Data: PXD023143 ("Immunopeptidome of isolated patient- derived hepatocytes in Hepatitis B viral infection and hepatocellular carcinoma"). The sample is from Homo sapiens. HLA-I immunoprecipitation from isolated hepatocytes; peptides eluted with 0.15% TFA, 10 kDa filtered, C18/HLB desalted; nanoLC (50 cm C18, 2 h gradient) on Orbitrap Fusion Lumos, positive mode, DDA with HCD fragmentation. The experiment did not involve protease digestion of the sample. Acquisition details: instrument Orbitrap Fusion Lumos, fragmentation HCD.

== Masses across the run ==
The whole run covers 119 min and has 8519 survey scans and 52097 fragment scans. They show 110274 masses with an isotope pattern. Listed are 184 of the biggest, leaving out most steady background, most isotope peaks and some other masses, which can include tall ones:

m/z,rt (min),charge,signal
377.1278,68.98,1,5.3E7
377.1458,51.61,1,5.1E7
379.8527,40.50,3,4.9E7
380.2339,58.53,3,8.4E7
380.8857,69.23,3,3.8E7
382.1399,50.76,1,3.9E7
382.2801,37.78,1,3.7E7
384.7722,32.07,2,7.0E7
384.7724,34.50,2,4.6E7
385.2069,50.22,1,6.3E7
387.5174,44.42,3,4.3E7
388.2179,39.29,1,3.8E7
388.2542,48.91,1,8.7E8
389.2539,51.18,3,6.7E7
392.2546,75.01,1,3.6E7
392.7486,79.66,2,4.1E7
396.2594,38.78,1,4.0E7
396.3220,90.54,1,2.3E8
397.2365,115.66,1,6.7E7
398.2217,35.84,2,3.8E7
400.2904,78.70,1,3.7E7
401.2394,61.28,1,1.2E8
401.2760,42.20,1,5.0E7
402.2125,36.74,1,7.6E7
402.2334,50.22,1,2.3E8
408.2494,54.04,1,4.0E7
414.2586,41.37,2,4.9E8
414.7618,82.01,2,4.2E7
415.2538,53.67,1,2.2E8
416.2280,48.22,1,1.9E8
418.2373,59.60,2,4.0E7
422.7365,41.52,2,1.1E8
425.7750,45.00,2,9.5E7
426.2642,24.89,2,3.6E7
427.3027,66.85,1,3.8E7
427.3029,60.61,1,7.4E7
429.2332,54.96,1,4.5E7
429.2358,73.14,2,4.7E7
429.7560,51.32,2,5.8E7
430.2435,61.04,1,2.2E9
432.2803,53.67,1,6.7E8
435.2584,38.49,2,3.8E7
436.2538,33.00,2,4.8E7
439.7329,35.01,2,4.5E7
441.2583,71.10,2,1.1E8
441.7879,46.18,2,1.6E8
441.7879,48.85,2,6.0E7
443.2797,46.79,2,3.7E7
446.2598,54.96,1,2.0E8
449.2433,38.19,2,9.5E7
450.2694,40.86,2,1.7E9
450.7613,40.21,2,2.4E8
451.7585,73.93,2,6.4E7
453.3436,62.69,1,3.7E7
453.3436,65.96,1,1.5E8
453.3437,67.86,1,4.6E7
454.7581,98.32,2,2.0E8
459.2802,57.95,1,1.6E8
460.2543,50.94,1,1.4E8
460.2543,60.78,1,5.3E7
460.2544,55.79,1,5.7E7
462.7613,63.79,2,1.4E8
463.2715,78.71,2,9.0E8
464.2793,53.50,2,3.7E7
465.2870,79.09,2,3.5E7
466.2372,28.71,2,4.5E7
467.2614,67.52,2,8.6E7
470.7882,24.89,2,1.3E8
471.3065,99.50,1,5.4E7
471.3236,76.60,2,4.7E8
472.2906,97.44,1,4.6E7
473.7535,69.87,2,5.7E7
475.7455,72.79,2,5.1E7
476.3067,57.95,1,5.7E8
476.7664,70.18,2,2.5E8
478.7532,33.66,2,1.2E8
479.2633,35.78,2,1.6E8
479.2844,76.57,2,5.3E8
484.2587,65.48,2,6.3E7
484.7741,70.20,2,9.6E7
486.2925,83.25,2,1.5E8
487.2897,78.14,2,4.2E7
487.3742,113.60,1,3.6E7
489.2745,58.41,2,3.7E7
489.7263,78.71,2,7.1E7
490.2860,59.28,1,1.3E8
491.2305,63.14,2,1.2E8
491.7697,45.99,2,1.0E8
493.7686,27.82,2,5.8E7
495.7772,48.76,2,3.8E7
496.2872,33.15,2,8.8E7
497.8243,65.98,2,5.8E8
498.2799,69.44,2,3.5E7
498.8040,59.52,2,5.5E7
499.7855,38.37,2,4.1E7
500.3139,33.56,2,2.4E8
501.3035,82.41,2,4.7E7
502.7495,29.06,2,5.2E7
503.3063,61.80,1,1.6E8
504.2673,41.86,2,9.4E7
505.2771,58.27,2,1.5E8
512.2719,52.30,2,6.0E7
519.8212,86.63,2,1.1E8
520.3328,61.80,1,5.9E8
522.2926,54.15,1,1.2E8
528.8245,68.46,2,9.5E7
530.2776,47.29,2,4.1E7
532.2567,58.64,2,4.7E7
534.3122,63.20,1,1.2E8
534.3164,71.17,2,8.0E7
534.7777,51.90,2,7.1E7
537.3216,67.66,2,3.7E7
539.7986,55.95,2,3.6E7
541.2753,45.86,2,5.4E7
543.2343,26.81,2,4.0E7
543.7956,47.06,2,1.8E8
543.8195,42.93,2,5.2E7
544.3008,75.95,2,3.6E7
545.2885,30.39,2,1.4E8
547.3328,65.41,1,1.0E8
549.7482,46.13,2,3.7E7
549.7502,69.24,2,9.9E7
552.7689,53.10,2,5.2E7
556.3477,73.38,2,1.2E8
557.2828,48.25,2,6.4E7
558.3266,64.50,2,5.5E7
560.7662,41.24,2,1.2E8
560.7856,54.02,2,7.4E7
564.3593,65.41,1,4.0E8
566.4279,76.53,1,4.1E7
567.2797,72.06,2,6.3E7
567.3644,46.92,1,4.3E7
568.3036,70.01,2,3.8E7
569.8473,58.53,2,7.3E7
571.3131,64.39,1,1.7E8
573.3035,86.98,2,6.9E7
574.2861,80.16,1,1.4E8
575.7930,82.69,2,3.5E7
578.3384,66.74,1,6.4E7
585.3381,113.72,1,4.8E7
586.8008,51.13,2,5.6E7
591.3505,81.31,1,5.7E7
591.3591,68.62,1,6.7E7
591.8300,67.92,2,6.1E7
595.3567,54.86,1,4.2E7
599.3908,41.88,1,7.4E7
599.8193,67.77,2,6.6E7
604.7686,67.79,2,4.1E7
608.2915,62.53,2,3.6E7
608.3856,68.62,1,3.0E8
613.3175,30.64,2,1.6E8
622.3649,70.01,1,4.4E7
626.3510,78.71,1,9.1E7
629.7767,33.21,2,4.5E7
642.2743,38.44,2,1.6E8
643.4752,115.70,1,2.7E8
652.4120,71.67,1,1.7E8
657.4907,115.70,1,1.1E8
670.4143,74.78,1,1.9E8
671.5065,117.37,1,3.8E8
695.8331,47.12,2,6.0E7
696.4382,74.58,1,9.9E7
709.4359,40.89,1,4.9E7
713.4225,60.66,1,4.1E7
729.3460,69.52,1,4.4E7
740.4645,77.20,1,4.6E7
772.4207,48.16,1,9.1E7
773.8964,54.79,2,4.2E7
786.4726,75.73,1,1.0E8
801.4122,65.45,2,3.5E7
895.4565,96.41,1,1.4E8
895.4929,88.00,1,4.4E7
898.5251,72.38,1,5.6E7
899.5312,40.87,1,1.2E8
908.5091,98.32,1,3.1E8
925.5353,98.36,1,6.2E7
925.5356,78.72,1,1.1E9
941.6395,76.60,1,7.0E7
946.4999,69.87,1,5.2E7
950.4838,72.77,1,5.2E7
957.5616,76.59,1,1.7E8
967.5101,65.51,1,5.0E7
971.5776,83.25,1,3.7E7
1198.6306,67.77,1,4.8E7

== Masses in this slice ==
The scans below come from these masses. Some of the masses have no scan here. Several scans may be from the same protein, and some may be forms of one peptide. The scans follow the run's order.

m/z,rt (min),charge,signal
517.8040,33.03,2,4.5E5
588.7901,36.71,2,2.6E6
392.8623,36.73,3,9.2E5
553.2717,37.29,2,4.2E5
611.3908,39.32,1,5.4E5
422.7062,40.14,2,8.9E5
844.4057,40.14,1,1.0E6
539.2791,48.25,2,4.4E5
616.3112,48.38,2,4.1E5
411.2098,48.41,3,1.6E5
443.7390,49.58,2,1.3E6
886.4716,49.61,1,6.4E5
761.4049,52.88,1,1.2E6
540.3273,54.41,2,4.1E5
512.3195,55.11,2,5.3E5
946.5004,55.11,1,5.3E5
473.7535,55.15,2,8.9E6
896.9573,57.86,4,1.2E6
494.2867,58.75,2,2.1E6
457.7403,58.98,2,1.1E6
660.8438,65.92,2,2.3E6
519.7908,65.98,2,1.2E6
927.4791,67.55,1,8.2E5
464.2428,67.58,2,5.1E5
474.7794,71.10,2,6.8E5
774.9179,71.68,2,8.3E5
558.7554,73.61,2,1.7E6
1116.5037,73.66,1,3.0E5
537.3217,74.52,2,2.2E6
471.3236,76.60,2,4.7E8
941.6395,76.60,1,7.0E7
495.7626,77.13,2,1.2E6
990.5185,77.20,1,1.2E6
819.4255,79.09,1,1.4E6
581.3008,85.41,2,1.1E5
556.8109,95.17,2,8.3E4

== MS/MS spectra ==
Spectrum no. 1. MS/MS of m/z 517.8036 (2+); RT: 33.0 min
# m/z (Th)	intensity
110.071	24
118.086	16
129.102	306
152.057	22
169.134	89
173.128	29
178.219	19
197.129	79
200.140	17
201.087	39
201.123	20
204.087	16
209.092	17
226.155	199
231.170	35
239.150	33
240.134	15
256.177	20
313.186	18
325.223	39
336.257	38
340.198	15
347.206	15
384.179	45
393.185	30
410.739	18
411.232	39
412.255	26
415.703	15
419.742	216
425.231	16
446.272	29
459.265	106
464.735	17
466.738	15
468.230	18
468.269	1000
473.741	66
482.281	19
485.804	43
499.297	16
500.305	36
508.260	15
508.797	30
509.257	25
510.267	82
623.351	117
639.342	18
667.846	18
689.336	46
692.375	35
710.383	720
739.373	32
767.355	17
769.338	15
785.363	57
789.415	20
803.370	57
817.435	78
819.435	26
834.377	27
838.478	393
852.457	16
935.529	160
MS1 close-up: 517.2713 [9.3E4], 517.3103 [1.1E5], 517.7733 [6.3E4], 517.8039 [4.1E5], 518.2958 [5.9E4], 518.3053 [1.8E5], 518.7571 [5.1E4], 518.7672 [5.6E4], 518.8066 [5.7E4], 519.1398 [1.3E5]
Proposed peptide: VPKSLYRTA, 0.99
Marked peaks: 169.134 a2, 173.128 internal SL-CO, 197.129 b2, 201.123 internal SL, 226.155 internal PK, 313.186 internal PKS, 325.223 b3, 347.206 y3, 410.739 y7-H2O 2+, 411.232 y7-NH3 2+, 412.255 b4, 419.742 y7 2+, 459.265 y8-H2O 2+, 468.269 y8 2+, 508.797 precursor-H2O 2+, 510.267 y4, 623.351 y5, 692.375 y6-H2O, 710.383 y6, 838.478 y7, 935.529 y8

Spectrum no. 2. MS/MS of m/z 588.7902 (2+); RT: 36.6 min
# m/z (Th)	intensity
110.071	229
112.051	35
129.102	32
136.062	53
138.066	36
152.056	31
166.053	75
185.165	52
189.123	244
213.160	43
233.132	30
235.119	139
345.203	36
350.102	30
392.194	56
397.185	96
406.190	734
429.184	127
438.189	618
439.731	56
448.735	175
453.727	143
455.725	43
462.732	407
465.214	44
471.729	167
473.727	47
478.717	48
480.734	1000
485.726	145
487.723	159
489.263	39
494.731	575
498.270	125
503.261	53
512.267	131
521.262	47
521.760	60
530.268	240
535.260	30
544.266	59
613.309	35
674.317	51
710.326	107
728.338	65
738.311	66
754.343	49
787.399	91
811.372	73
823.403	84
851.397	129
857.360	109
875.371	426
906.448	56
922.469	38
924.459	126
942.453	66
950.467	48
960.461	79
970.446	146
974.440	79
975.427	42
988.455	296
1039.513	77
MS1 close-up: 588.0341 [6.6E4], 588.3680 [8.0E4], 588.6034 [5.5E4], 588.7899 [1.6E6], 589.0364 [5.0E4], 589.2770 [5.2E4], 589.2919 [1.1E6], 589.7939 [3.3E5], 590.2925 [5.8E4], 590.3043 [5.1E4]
Proposed peptide: HPKYSDM(ox)IVA, 0.99
Marked peaks: 110.071 immonium H, 185.165 internal IV-CO, 189.123 y2, 213.160 internal IV, 235.119 b2, 345.203 b3-H2O, 350.102 internal SDM(ox), 429.184 b7-H2O 2+, 438.189 b7 2+, 439.731 y8-CH4SO 2+, 462.732 y8-H2O 2+, 471.729 y8 2+, 485.726 b8-H2O 2+, 494.731 b8 2+, 535.260 b9-H2O 2+, 544.266 b9 2+, 613.309 b5, 710.326 b6-H2O, 728.338 b6, 738.311 internal PKYSDM(ox), 811.372 b7-CH4SO, 857.360 b7-H2O, 875.371 b7, 924.459 b8-CH4SO, 942.453 y8, 960.461 a8, 970.446 b8-H2O, 988.455 b8, 1039.513 y9

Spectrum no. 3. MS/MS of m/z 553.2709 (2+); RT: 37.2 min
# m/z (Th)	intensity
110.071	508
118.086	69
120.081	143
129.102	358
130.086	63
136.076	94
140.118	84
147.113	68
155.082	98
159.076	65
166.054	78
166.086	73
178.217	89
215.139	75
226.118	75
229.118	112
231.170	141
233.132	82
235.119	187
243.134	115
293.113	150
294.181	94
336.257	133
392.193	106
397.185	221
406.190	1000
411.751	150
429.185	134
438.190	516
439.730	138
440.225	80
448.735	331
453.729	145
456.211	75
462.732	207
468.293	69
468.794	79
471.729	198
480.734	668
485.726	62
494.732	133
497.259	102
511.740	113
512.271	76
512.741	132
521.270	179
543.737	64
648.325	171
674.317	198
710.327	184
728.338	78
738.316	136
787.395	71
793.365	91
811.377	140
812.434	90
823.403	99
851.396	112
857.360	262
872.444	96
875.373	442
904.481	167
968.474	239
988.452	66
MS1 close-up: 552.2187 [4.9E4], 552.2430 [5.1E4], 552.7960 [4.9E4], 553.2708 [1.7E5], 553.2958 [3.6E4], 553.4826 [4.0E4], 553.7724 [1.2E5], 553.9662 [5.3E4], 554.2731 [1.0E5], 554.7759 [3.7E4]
Relative to scan 2, the neutral mass is about 71.04 Da lighter. The peaks in common include that scan's b2, b6, b7, b7 2+, b8 and b8 2+. Moved by the same mass: that scan's y2 to 118.086 (y1 here), y9 to 968.474 (y8 here).
Proposed peptide: HPKYSDM(ox)IV, 0.99
Marked peaks: 110.071 immonium H, 118.086 y1, 136.076 immonium Y, 231.170 y2, 235.119 b2, 429.185 b7-H2O 2+, 438.190 b7 2+, 485.726 b8-H2O 2+, 494.732 b8 2+, 521.270 precursor-CH4SO 2+, 710.327 b6-H2O, 728.338 b6, 738.316 internal PKYSDM(ox), 811.377 b7-CH4SO, 857.360 b7-H2O, 875.373 b7, 904.481 y8-CH4SO, 968.474 y8, 988.452 b8

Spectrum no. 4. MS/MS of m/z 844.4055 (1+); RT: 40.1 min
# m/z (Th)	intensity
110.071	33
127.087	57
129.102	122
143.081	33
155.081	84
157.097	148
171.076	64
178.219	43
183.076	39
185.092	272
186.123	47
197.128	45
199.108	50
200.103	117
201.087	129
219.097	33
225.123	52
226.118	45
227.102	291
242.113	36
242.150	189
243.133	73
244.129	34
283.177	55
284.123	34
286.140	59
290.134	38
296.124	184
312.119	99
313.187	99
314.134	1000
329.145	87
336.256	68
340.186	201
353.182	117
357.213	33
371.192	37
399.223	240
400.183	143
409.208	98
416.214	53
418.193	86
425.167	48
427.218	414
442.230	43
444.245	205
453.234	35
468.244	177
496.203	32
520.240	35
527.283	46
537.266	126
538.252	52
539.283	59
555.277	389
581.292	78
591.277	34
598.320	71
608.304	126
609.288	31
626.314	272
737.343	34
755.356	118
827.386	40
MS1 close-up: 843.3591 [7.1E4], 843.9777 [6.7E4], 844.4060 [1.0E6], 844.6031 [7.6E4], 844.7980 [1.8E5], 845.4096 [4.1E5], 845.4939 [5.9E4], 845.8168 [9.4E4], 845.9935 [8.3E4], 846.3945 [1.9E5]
Proposed peptide: SPELQAEA, 0.99
Marked peaks: 157.097 a2, 185.092 b2, 199.108 internal PE-CO, 200.103 internal QA, 201.087 y2-H2O, 219.097 y2, 225.123 internal EL-H2O, 227.102 internal PE, 242.150 internal LQ, 243.133 internal EL, 286.140 a3, 290.134 y3, 313.187 internal LQA, 314.134 b3, 329.145 internal QAE, 340.186 internal PEL, 353.182 internal ELQ-H2O, 371.192 internal ELQ, 399.223 a4, 400.183 y4-H2O, 409.208 b4-H2O, 418.193 y4, 427.218 b4, 442.230 internal ELQA, 468.244 internal PELQ, 527.283 a5, 537.266 b5-H2O, 538.252 b5-NH3, 539.283 internal PELQA, 555.277 b5, 598.320 a6, 608.304 b6-H2O, 609.288 b6-NH3, 626.314 b6, 737.343 b7-H2O, 755.356 b7

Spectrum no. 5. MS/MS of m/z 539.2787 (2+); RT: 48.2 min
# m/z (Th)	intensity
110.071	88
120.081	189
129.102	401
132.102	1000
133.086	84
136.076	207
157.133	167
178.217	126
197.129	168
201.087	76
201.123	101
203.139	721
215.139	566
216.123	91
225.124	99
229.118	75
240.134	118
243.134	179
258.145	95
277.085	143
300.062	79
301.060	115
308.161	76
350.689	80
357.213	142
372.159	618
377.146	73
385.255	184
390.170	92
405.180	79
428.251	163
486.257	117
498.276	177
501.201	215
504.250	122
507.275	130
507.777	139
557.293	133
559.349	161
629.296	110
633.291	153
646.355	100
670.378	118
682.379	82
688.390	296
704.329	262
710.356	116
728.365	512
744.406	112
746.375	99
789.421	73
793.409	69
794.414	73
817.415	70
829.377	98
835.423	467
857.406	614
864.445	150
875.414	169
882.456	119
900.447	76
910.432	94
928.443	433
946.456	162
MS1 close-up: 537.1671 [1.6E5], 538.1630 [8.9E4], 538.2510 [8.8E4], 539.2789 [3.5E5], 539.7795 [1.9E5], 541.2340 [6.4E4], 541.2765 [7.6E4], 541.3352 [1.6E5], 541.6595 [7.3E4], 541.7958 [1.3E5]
Proposed peptide: ELM(ox)EKVEAI, 0.99
Marked peaks: 132.102 y1, 201.087 internal EA, 201.123 internal VE-CO, 203.139 y2, 215.139 a2, 225.124 b2-H2O, 229.118 internal VE, 240.134 internal EK-H2O, 243.134 b2, 258.145 internal EK, 277.085 internal M(ox)E, 357.213 internal EKV, 372.159 b3-H2O, 390.170 b3, 405.180 internal M(ox)EK, 428.251 internal KVEA, 486.257 internal EKVE, 501.201 b4-H2O, 504.250 internal M(ox)EKV, 559.349 y5, 629.296 b5-H2O, 670.378 y6-H2O, 682.379 b6-CH4SO, 688.390 y6, 728.365 b6-H2O, 746.375 b6, 817.415 y7-H2O, 835.423 y7, 857.406 b7-H2O, 875.414 b7, 882.456 b8-CH4SO, 928.443 b8-H2O, 946.456 b8

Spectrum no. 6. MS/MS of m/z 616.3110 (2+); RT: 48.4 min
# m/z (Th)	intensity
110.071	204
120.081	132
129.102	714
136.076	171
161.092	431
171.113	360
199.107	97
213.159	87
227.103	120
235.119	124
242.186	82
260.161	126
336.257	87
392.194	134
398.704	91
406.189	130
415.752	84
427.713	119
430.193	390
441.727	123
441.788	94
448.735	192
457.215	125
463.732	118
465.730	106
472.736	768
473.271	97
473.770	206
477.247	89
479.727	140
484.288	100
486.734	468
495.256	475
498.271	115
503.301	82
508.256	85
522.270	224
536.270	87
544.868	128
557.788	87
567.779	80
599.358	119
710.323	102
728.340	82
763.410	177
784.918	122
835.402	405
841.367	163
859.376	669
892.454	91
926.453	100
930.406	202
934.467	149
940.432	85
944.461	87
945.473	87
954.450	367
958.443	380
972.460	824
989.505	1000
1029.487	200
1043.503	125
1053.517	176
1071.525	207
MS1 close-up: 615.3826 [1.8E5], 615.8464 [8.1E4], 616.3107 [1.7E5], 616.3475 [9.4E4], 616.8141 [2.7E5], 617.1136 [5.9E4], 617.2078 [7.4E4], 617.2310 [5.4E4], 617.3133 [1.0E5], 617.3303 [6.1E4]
Proposed peptide: HPKYSDMIVAA, 0.99
Marked peaks: 110.071 immonium H, 136.076 immonium Y, 161.092 y2, 235.119 b2, 260.161 y3, 430.193 b7 2+, 486.734 b8 2+, 536.270 b9 2+, 710.323 b6-H2O, 728.340 b6, 841.367 b7-H2O, 859.376 b7, 944.461 a8, 945.473 a8 M+1, 954.450 b8-H2O, 972.460 b8, 1053.517 b9-H2O, 1071.525 b9

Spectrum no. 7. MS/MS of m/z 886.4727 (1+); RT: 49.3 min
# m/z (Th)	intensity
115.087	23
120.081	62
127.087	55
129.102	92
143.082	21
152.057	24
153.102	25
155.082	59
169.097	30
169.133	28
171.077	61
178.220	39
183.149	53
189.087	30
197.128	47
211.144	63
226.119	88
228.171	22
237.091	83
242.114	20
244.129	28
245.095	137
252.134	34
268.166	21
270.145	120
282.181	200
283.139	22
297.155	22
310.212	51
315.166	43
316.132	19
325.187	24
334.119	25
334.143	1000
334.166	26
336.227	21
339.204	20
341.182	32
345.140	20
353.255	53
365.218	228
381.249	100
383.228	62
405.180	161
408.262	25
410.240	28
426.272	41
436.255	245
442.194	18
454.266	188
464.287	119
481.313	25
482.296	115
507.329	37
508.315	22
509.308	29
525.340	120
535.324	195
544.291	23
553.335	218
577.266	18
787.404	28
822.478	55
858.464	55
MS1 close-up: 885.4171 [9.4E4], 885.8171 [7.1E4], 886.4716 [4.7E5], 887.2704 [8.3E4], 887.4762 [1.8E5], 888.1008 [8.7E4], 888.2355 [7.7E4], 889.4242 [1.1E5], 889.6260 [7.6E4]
Proposed peptide: VPLATAPM(ox)A, 0.99
Marked peaks: 169.097 internal AP, 169.133 a2, 183.149 internal PL-CO, 197.128 b2, 211.144 internal PL, 226.119 internal ATA-H2O, 237.091 y2, 244.129 internal ATA, 245.095 internal PM(ox), 270.145 y3-CH4SO, 282.181 internal PLA, 310.212 b3, 316.132 y3-H2O, 334.143 y3, 341.182 y4-CH4SO, 353.255 a4, 381.249 b4, 383.228 internal PLAT, 405.180 y4, 454.266 internal PLATA, 464.287 b5-H2O, 482.296 b5, 525.340 a6, 535.324 b6-H2O, 553.335 b6, 577.266 y6, 787.404 y8

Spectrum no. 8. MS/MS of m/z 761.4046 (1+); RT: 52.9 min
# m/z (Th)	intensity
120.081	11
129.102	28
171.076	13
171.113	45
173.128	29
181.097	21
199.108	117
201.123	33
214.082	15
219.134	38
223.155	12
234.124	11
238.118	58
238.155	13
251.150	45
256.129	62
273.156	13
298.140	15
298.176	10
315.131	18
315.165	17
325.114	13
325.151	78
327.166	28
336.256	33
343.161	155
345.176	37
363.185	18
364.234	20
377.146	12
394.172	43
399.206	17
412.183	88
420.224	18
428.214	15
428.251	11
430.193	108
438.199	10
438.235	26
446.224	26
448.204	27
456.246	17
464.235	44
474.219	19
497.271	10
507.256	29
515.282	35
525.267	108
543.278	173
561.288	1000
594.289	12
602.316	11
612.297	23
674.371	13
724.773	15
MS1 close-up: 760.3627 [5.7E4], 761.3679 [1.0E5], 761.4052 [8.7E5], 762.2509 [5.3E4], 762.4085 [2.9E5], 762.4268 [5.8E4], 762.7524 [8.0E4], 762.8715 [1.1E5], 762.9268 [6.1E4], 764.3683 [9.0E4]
Proposed peptide: SLPTGSSL, 0.90; else SIPTGSTV, 0.05
More than one peptide fits the precursor and some of the fragments.
Marked peaks under the best match: 171.113 internal PT-CO, 173.128 a2, 181.097 internal PT-H2O, 199.108 internal PT, 201.123 b2, 219.134 y2, 238.118 internal PTG-H2O, 256.129 internal PTG, 298.176 b3, 343.161 internal PTGS, 345.176 y4-H2O, 363.185 y4, 428.251 a5, 430.193 internal PTGSS, 438.235 b5-H2O, 446.224 y5-H2O, 456.246 b5, 464.235 y5, 515.282 a6, 525.267 b6-H2O, 543.278 b6, 561.288 y6, 612.297 b7-H2O, 674.371 y7

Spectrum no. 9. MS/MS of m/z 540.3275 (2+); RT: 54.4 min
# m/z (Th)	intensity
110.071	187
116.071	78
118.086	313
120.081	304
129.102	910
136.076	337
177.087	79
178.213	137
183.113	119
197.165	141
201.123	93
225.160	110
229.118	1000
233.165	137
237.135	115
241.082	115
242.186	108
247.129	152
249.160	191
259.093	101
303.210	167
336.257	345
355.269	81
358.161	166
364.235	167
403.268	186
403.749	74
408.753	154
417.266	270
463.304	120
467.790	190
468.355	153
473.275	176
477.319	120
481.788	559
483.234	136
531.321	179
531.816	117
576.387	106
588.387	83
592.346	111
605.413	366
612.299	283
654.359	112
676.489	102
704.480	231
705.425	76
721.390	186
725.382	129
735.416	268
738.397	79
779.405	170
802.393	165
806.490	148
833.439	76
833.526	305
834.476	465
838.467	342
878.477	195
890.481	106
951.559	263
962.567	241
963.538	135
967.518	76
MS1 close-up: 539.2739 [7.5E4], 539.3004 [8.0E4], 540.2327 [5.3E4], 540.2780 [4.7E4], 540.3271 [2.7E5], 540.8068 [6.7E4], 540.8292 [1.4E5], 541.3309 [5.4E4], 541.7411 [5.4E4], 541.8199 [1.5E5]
Proposed peptide: KLLLHVEEV, 0.99
Marked peaks: 110.071 immonium H, 118.086 y1, 225.160 b2-NH3, 229.118 y2-H2O, 237.135 internal HV, 241.082 internal EE-H2O, 242.186 b2, 247.129 y2, 259.093 internal EE, 303.210 b5 2+, 355.269 b3, 358.161 y3-H2O, 364.235 internal LLH, 408.753 b7-NH3 2+, 417.266 b7 2+, 463.304 internal LLHV, 468.355 b4, 473.275 b8-NH3 2+, 477.319 internal LLLH, 481.788 b8 2+, 531.321 precursor-H2O 2+, 531.816 precursor-NH3 2+, 588.387 b5-NH3, 605.413 b5, 612.299 y5, 676.489 a6, 704.480 b6, 725.382 y6, 833.526 b7, 838.467 y7, 951.559 y8, 962.567 b8

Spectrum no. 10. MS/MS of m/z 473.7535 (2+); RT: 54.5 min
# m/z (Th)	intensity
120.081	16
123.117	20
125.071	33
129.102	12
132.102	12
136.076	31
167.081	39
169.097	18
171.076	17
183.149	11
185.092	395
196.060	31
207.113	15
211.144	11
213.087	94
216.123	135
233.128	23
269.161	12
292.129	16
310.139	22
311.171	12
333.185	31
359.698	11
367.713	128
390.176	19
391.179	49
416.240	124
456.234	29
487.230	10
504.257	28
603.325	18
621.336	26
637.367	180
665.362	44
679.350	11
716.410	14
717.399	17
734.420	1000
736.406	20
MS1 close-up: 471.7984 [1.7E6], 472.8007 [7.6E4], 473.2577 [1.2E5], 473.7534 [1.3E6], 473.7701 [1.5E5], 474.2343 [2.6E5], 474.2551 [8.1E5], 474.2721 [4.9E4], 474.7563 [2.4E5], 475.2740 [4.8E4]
Proposed peptide: DPPYSRVI, 0.99
Marked peaks: 132.102 y1, 136.076 immonium Y, 185.092 a2, 213.087 b2, 292.129 b3-H2O, 310.139 b3, 367.713 y6 2+, 416.240 y7 2+, 504.257 internal PYSR, 603.325 internal PYSRV, 637.367 y5, 716.410 y6-H2O, 717.399 y6-NH3, 734.420 y6

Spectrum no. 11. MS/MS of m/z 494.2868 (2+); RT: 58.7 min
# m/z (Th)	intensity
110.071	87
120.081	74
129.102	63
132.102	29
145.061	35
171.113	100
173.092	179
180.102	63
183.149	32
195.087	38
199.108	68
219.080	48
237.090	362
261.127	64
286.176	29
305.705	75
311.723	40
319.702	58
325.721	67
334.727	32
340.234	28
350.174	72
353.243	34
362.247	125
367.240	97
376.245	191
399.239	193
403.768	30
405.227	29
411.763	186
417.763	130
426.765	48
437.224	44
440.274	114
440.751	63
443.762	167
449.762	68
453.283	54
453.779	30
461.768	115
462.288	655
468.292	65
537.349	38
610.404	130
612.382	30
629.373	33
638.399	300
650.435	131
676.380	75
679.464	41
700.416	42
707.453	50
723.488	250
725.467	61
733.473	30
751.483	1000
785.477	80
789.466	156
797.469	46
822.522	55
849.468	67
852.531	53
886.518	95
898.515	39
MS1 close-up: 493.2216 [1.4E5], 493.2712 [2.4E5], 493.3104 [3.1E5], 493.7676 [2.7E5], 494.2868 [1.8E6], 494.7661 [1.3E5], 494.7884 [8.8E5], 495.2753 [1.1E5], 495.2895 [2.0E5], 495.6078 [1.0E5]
Proposed peptide: TPIRGLLM(ox)A, 0.99
Marked peaks: 171.113 a2, 173.092 y2-CH4SO, 199.108 b2, 219.080 y2-H2O, 237.090 y2, 261.127 internal LM(ox), 286.176 y3-CH4SO, 319.702 b6 2+, 350.174 y3, 367.240 b7-H2O 2+, 376.245 b7 2+, 411.763 y8-CH4SO 2+, 443.762 y8 2+, 449.762 b8 2+, 462.288 precursor-CH4SO 2+, 468.292 b4, 537.349 internal PIRGL, 610.404 a6, 612.382 y6-CH4SO, 638.399 b6, 650.435 internal PIRGLL, 676.380 y6, 723.488 a7, 725.467 y7-CH4SO, 733.473 b7-H2O, 751.483 b7, 789.466 y7, 822.522 y8-CH4SO, 886.518 y8, 898.515 b8

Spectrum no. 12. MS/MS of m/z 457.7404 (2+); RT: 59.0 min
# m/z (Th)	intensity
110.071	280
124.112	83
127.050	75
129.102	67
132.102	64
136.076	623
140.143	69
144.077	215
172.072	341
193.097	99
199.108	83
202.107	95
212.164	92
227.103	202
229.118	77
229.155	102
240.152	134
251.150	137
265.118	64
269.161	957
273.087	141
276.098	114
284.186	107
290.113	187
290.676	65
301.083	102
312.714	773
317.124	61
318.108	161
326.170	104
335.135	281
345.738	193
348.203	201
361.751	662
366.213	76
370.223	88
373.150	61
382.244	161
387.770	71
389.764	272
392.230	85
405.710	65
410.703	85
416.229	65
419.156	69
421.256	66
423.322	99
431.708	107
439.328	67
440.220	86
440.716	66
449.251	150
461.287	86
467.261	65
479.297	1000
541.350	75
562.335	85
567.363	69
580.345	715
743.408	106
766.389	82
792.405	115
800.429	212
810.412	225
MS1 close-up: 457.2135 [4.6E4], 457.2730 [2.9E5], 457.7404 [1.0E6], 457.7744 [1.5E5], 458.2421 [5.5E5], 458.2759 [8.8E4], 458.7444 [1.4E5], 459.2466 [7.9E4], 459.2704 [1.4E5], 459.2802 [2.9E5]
Proposed peptide: NGYTPLHI, 0.99
Marked peaks: 110.071 immonium H, 132.102 y1, 136.076 immonium Y, 144.077 a2, 172.072 b2, 199.108 internal TP, 240.152 y4 2+, 251.150 y2-H2O, 265.118 internal YT, 269.161 y2, 290.676 y5 2+, 317.124 b3-H2O, 318.108 b3-NH3, 335.135 b3, 348.203 internal PLH, 382.244 y3, 419.156 b4-NH3, 449.251 internal TPLH, 461.287 y4-H2O, 479.297 y4, 562.335 y5-H2O, 580.345 y5, 743.408 y6, 800.429 y7

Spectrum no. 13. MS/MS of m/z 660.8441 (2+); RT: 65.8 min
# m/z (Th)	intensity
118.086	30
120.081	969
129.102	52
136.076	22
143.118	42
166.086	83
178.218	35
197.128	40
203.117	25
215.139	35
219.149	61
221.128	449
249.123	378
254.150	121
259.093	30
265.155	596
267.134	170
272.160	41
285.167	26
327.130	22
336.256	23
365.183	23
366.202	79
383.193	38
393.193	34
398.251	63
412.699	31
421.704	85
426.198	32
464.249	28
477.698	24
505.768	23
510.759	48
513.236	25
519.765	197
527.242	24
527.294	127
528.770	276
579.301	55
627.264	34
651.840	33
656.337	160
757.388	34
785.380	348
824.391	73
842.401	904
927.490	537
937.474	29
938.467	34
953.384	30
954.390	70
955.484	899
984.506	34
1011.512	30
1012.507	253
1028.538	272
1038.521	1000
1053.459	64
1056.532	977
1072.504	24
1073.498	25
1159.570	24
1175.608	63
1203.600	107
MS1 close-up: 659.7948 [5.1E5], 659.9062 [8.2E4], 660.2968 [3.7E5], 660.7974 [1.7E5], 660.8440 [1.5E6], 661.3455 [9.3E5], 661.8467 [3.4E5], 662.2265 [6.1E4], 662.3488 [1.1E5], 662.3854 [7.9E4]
Proposed peptide: RQLEEEGITFV, 0.99
Marked peaks: 118.086 y1, 120.081 immonium F, 197.128 internal IT-H2O, 215.139 internal IT, 221.128 internal TF-CO, 249.123 internal TF, 254.150 internal GIT-H2O, 259.093 internal EE, 265.155 y2, 272.160 internal GIT, 285.167 b2, 366.202 y3, 393.193 b6 2+, 398.251 b3, 412.699 b7-H2O 2+, 421.704 b7 2+, 519.765 b9-H2O 2+, 527.294 b4, 528.770 b9 2+, 651.840 precursor-H2O 2+, 656.337 b5, 757.388 a6, 785.380 b6, 824.391 b7-H2O, 842.401 b7, 927.490 a8, 937.474 b8-H2O, 938.467 b8-NH3, 955.484 b8, 1028.538 a9, 1038.521 b9-H2O, 1056.532 b9, 1175.608 a10, 1203.600 b10

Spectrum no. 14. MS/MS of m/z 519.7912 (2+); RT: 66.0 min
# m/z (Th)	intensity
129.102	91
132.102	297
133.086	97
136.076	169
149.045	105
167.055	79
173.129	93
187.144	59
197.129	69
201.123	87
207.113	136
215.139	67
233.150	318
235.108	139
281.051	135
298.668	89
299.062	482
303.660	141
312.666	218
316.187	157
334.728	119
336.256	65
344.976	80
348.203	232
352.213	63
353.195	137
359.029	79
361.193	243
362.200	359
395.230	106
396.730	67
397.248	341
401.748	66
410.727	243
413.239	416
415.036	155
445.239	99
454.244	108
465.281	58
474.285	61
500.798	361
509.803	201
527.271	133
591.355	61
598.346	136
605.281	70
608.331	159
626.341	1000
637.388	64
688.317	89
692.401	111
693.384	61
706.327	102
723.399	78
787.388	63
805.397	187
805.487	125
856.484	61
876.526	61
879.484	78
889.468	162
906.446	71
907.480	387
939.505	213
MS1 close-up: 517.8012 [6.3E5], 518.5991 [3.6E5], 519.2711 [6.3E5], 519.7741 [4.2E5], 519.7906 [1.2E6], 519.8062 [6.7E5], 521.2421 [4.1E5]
Proposed peptide: VPRWSPPSI, 0.99
Marked peaks: 132.102 y1, 197.129 b2, 201.123 y2-H2O, 316.187 y3, 353.195 b6-H2O 2+, 362.200 b6 2+, 395.230 y4-H2O, 410.727 b7 2+, 413.239 y4, 445.239 b8-H2O 2+, 454.244 b8 2+, 527.271 internal PRWS, 598.346 a5, 608.331 b5-H2O, 626.341 b5, 723.399 b6, 879.484 a8, 889.468 b8-H2O, 907.480 b8, 939.505 y8

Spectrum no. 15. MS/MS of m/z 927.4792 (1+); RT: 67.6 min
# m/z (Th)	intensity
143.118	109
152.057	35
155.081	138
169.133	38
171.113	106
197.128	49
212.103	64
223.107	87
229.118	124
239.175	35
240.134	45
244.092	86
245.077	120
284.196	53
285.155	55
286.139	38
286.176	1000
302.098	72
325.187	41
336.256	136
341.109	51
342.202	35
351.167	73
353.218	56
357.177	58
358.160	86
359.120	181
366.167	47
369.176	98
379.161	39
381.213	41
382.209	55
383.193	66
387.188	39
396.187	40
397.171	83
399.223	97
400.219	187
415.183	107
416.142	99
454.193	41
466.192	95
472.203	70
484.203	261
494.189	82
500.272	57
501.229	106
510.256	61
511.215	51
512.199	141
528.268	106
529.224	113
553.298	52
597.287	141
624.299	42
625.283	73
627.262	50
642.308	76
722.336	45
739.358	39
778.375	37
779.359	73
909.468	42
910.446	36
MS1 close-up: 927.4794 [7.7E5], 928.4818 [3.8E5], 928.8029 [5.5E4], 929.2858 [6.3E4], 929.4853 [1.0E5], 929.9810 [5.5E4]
Proposed peptide: GLIDENPGL, 0.99
Marked peaks: 143.118 a2, 171.113 b2, 284.196 b3, 286.176 y3, 341.109 internal DEN-H2O, 342.202 internal LID, 358.160 internal IDE, 359.120 internal DEN, 381.213 b4-H2O, 382.209 y4-H2O, 383.193 y4-NH3, 399.223 b4, 400.219 y4, 472.203 internal IDEN, 500.272 a5, 510.256 b5-H2O, 528.268 b5, 624.299 b6-H2O, 625.283 b6-NH3, 627.262 y6-NH3, 642.308 b6, 722.336 b7-NH3, 739.358 b7, 778.375 b8-H2O, 779.359 b8-NH3, 909.468 precursor-H2O, 910.446 precursor-NH3

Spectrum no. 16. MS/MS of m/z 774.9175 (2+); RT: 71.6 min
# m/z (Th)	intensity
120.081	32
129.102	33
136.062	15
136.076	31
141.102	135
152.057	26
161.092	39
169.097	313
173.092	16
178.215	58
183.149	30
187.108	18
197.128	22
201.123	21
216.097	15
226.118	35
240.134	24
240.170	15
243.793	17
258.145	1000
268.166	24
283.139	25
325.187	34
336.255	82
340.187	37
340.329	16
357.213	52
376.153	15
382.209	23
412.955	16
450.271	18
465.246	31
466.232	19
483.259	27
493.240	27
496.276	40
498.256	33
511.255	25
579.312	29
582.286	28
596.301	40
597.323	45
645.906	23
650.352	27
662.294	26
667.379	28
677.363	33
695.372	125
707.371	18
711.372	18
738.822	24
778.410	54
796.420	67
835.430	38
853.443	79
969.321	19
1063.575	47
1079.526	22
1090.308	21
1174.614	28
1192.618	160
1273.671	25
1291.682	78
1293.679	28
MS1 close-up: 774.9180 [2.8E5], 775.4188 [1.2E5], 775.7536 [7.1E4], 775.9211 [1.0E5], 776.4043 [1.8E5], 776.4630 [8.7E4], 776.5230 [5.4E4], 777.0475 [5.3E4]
Proposed peptide: LAEGPQVTGPIEVPAA, 0.99
Marked peaks: 141.102 internal PA-CO, 161.092 y2, 169.097 internal PA, 197.128 internal VP, 201.123 internal VT, 226.118 internal PQ, 240.134 y3-H2O, 258.145 y3, 268.166 internal GPI, 283.139 internal GPQ, 325.187 internal PQV, 340.187 internal PIE, 357.213 y4, 382.209 internal GPQV, 596.301 b6, 667.379 a7, 677.363 b7-H2O, 695.372 b7, 778.410 b8-H2O, 796.420 b8, 835.430 b9-H2O, 853.443 b9, 1063.575 b11, 1174.614 b12-H2O, 1192.618 b12, 1273.671 b13-H2O, 1291.682 b13

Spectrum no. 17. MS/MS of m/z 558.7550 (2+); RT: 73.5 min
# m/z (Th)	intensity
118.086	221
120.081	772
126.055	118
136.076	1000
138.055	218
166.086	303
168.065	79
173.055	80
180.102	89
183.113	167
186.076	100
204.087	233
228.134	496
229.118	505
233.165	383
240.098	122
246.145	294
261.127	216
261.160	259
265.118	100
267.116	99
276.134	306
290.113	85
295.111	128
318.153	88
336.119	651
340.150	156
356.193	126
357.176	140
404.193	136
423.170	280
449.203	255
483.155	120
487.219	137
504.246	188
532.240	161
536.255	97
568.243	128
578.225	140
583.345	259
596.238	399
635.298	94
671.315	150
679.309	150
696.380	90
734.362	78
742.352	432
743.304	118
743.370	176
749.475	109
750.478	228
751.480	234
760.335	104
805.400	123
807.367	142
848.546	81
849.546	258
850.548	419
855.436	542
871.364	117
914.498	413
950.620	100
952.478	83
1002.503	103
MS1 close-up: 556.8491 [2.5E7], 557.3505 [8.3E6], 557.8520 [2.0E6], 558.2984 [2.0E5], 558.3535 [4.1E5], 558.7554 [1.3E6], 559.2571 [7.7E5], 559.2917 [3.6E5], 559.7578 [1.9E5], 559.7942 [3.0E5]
Proposed peptide: DGYLM(ox)FQQV, 0.99
Marked peaks: 118.086 y1, 120.081 immonium F, 136.076 immonium Y, 173.055 b2, 228.134 y2-H2O, 229.118 y2-NH3, 246.145 y2, 336.119 b3, 356.193 y3-H2O, 357.176 y3-NH3, 404.193 internal FQQ, 423.170 internal M(ox)FQ, 449.203 b4, 504.246 y4-NH3, 532.240 b5-CH4SO, 536.255 internal LM(ox)FQ, 568.243 a5, 578.225 b5-H2O, 596.238 b5, 679.309 b6-CH4SO, 743.304 b6, 807.367 b7-CH4SO, 871.364 b7

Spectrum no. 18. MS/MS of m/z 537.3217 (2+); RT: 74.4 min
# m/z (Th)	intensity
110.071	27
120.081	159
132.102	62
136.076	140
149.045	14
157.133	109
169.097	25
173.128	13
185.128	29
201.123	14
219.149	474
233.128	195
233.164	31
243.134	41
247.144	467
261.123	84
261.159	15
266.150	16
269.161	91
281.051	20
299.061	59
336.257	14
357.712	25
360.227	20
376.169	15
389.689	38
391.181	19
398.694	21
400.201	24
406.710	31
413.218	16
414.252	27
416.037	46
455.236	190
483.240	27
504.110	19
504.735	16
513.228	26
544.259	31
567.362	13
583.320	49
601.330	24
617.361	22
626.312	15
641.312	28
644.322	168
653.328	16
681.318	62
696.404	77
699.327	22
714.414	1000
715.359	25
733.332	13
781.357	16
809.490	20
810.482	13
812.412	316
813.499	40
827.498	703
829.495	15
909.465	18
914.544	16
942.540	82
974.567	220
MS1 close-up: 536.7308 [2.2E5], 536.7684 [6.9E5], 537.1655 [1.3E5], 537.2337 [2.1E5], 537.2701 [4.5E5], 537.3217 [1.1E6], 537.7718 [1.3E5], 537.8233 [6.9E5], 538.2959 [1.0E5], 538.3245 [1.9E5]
Proposed peptide: VFLPRVTEL, 0.99
Marked peaks: 120.081 immonium F, 132.102 y1, 173.128 internal VT-CO, 201.123 internal VT, 219.149 a2, 233.164 internal FL-CO, 243.134 y2-H2O, 247.144 b2, 261.159 internal FL, 357.712 y6 2+, 360.227 b3, 414.252 y7 2+, 583.320 internal PRVTE, 617.361 y5, 696.404 y6-H2O, 714.414 y6, 809.490 y7-H2O, 813.499 b7, 827.498 y7, 914.544 a8, 942.540 b8, 974.567 y8
Probably mixed in: YPPAPFMHI [z=2] - 261.123 b2, 269.161 y2, 400.201 y3, 644.322 y5, 715.359 y6, 812.412 y7, 909.465 y8

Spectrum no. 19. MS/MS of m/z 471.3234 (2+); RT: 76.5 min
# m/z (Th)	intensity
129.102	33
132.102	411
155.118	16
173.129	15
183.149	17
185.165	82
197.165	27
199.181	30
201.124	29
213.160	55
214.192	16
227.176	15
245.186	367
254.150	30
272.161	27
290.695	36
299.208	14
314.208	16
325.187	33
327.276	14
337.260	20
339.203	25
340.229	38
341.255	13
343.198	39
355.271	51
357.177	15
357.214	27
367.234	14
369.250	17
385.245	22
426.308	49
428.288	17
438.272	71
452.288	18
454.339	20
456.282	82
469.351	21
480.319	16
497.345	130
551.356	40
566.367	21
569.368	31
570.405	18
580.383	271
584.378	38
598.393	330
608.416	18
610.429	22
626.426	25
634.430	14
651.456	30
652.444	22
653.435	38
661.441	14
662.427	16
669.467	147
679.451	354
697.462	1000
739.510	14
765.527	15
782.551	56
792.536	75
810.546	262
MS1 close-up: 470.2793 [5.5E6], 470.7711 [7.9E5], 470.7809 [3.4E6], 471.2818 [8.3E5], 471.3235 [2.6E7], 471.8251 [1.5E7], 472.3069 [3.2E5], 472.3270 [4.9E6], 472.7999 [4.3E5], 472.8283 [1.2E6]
Proposed peptide: KLLAATVLL, 0.99
Marked peaks: 132.102 y1, 173.129 internal TV-CO, 185.165 internal VL-CO, 201.124 internal TV, 213.160 internal VL, 214.192 a2, 227.176 y2-H2O, 245.186 y2, 254.150 internal ATV-H2O, 272.161 internal ATV, 290.695 b6-H2O 2+, 314.208 internal TVL, 327.276 a3, 337.260 b3-H2O, 340.229 b7-H2O 2+, 343.198 internal AATV, 355.271 b3, 357.214 internal LAAT, 369.250 internal LLAA, 385.245 internal ATVL, 426.308 b4, 469.351 a5, 480.319 b5-NH3, 497.345 b5, 569.368 y6-H2O, 580.383 b6-H2O, 598.393 b6, 669.467 a7, 679.451 b7-H2O, 697.462 b7, 782.551 a8, 792.536 b8-H2O, 810.546 b8

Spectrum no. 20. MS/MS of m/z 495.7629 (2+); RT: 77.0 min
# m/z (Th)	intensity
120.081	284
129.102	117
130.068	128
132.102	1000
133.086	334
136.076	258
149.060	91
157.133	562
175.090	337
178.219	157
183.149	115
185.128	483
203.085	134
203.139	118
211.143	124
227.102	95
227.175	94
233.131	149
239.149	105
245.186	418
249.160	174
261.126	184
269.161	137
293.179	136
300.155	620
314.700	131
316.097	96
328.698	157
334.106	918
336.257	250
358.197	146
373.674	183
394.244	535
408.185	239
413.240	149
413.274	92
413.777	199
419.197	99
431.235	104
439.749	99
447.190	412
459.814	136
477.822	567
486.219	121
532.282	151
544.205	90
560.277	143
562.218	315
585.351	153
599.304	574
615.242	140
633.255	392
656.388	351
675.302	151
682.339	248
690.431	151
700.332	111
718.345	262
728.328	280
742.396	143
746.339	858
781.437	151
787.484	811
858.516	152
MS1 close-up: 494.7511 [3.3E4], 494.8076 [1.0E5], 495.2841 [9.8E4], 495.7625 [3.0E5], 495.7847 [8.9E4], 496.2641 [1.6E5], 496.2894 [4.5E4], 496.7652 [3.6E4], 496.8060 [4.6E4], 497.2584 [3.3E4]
Proposed peptide: IADLGEM(ox)IL, 0.90
Marked peaks: 132.102 y1, 157.133 a2, 185.128 b2, 227.175 y2-H2O, 245.186 y2, 300.155 b3, 316.097 internal GEM(ox)-H2O, 334.106 internal GEM(ox), 413.240 b4, 447.190 internal LGEM(ox), 560.277 y5-H2O, 599.304 b6, 682.339 b7-CH4SO, 718.345 a7, 728.328 b7-H2O, 742.396 y7-CH4SO, 746.339 b7

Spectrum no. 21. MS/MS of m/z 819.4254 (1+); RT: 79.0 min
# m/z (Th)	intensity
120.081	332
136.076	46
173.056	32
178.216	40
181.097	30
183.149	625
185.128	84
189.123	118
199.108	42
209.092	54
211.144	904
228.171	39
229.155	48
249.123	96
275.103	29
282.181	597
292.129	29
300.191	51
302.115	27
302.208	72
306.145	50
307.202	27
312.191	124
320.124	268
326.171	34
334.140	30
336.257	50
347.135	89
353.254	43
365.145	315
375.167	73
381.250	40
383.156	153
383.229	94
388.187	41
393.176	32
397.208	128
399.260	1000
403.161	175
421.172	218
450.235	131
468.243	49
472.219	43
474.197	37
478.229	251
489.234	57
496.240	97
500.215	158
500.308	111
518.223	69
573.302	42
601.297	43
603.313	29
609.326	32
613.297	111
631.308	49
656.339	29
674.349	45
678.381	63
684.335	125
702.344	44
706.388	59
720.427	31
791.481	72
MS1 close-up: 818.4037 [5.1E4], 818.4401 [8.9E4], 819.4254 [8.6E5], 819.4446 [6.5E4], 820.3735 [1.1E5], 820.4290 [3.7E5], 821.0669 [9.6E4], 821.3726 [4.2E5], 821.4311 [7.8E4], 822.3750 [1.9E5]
Proposed peptide: DGFTPLAV, 0.95
Marked peaks: 120.081 immonium F, 173.056 b2, 189.123 y2, 282.181 internal PLA, 292.129 a3, 302.208 y3, 306.145 internal GFT, 312.191 internal TPL, 320.124 b3, 381.250 y4-H2O, 383.229 internal TPLA, 393.176 a4, 399.260 y4, 403.161 b4-H2O, 421.172 b4, 500.215 b5-H2O, 500.308 y5, 518.223 b5, 603.313 a6, 613.297 b6-H2O, 631.308 b6, 674.349 a7, 684.335 b7-H2O, 702.344 b7

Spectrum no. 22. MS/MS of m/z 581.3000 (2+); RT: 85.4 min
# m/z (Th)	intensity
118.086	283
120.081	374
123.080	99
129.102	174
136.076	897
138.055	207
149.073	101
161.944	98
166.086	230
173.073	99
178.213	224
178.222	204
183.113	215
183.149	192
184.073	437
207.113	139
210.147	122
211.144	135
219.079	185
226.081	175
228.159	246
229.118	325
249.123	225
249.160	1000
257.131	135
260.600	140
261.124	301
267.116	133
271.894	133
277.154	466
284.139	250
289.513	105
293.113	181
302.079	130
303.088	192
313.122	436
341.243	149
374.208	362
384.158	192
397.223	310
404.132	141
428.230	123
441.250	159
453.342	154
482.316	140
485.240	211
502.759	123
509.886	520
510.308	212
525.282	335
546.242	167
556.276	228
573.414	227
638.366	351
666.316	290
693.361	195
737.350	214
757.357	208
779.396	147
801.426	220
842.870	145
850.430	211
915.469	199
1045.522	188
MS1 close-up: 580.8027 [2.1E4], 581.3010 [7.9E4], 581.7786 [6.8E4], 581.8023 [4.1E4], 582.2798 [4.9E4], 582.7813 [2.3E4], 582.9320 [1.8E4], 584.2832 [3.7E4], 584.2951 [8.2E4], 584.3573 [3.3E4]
Proposed peptide: IPWLQYNEV, 0.99
Marked peaks: 118.086 y1, 136.076 immonium Y, 183.149 a2, 211.144 b2, 229.118 y2-H2O, 397.223 b3, 428.230 internal WLQ, 482.316 a4, 510.308 b4, 525.282 internal PWLQ, 638.366 b5, 801.426 b6, 915.469 b7
Probably mixed in: IYEPYLAM(ox)F [z=2] - 166.086 y1, 277.154 b2, 313.122 y2, 384.158 y3, 666.316 b5, 757.357 y6, 779.396 b6, 850.430 b7

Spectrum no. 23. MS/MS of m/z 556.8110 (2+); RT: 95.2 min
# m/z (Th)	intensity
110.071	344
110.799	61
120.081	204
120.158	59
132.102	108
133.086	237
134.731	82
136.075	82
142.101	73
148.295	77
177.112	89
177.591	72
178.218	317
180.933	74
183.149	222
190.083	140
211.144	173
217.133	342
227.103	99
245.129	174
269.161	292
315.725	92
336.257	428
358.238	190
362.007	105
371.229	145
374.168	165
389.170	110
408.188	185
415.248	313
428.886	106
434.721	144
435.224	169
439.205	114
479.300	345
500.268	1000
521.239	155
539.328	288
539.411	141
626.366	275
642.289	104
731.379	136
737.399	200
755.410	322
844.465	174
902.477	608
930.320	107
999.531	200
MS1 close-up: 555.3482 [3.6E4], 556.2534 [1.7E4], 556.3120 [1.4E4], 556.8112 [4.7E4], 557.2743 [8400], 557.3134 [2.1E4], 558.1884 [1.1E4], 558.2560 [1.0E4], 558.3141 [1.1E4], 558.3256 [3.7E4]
Proposed peptide: IPFEFPLHL, 0.99
Marked peaks: 110.071 immonium H, 120.081 immonium F, 132.102 y1, 183.149 a2, 211.144 b2, 217.133 internal PF-CO, 245.129 internal PF, 269.161 y2, 374.168 internal PFE, 479.300 y4, 500.268 y8 2+, 521.239 internal PFEF, 626.366 y5, 731.379 b6, 737.399 y6-H2O, 755.410 y6, 844.465 b7, 902.477 y7, 999.531 y8

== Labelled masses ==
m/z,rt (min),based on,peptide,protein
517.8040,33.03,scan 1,VPKSLYRTA,SEC14L1
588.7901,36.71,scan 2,HPKYSDM(ox)IVA,H1-0
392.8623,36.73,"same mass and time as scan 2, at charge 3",HPKYSDM(ox)IVA,H1-0
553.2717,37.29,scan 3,HPKYSDM(ox)IV,H1-0
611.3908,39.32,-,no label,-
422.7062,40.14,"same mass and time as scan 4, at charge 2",SPELQAEA,APOA2
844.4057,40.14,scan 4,SPELQAEA,APOA2
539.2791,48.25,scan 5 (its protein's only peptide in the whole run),ELM(ox)EKVEAI,GIMAP6 (rests on one peptide)
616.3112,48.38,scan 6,HPKYSDMIVAA,H1-0
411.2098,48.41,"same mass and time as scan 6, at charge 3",HPKYSDMIVAA,H1-0
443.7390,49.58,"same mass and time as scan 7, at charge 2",VPLATAPM(ox)A,COPG1
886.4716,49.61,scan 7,VPLATAPM(ox)A,COPG1
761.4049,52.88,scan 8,SLPTGSSL,PIK3C2A
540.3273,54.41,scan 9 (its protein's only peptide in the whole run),KLLLHVEEV,GBP7 (rests on one peptide)
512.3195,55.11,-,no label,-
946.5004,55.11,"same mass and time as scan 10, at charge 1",DPPYSRVI,PJA2
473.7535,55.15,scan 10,DPPYSRVI,PJA2
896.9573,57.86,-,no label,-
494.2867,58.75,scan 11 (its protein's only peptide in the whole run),TPIRGLLM(ox)A,SEMA4D (rests on one peptide)
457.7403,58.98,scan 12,NGYTPLHI,ANK3 (or a close relative)
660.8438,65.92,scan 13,RQLEEEGITFV,SEC14L1
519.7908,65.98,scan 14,VPRWSPPSI,SEC14L1
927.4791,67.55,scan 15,GLIDENPGL,PRKDC
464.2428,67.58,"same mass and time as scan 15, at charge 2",GLIDENPGL,PRKDC
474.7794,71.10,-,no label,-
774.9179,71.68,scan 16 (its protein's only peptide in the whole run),LAEGPQVTGPIEVPAA,CRIP2 (rests on one peptide)
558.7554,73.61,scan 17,DGYLM(ox)FQQV,GSTA1 (or a close relative)
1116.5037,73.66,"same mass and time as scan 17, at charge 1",DGYLM(ox)FQQV,GSTA1 (or a close relative)
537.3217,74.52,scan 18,VFLPRVTEL,PRKDC
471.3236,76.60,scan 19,KLLAATVLL,APOA2
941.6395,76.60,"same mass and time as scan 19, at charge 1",KLLAATVLL,APOA2
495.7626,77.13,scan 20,IADLGEM(ox)IL,GSTA1 (or a close relative)
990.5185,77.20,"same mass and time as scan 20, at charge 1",IADLGEM(ox)IL,GSTA1 (or a close relative)
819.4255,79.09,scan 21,DGFTPLAV,ANK3 (or a close relative)
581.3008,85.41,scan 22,IPWLQYNEV,PJA2
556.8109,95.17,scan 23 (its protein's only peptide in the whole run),IPFEFPLHL,VPS26C (rests on one peptide)

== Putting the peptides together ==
- Scans 1, 13 and 14: 3 peptides of SEC14-like protein 1 (SEC14L1, Q92503). These scans cover residues 168-186 and 501-509 of its 715 residues.
- Scans 2, 3 and 6: 3 peptides of Histone H1.0 (H1-0, P07305). These scans cover residues 25-35 of its 194 residues.
- Scans 4 and 19: 2 peptides of Apolipoprotein A-II (APOA2, P02652). These scans cover residues 2-10 and 54-61 of its 100 residues.
- Scans 10 and 22: 2 peptides of E3 ubiquitin-protein ligase Praja-2 (PJA2, O43164). These scans cover residues 377-384 and 500-508 of its 708 residues.
- Scans 12 and 21: 2 peptides of Ankyrin-3 (ANK3, Q12955). These scans cover residues 172-179 and 630-637 of its 4377 residues. Each could also come from a close relative.
- Scans 15 and 18: 2 peptides of DNA-dependent protein kinase catalytic subunit (PRKDC, P78527). These scans cover residues 909-917 and 2509-2517 of its 4128 residues.
- Scans 17 and 20: 2 peptides of Glutathione S-transferase A1 (GSTA1, P08263). These scans cover residues 47-55 and 99-107 of its 222 residues. Each could also come from a close relative.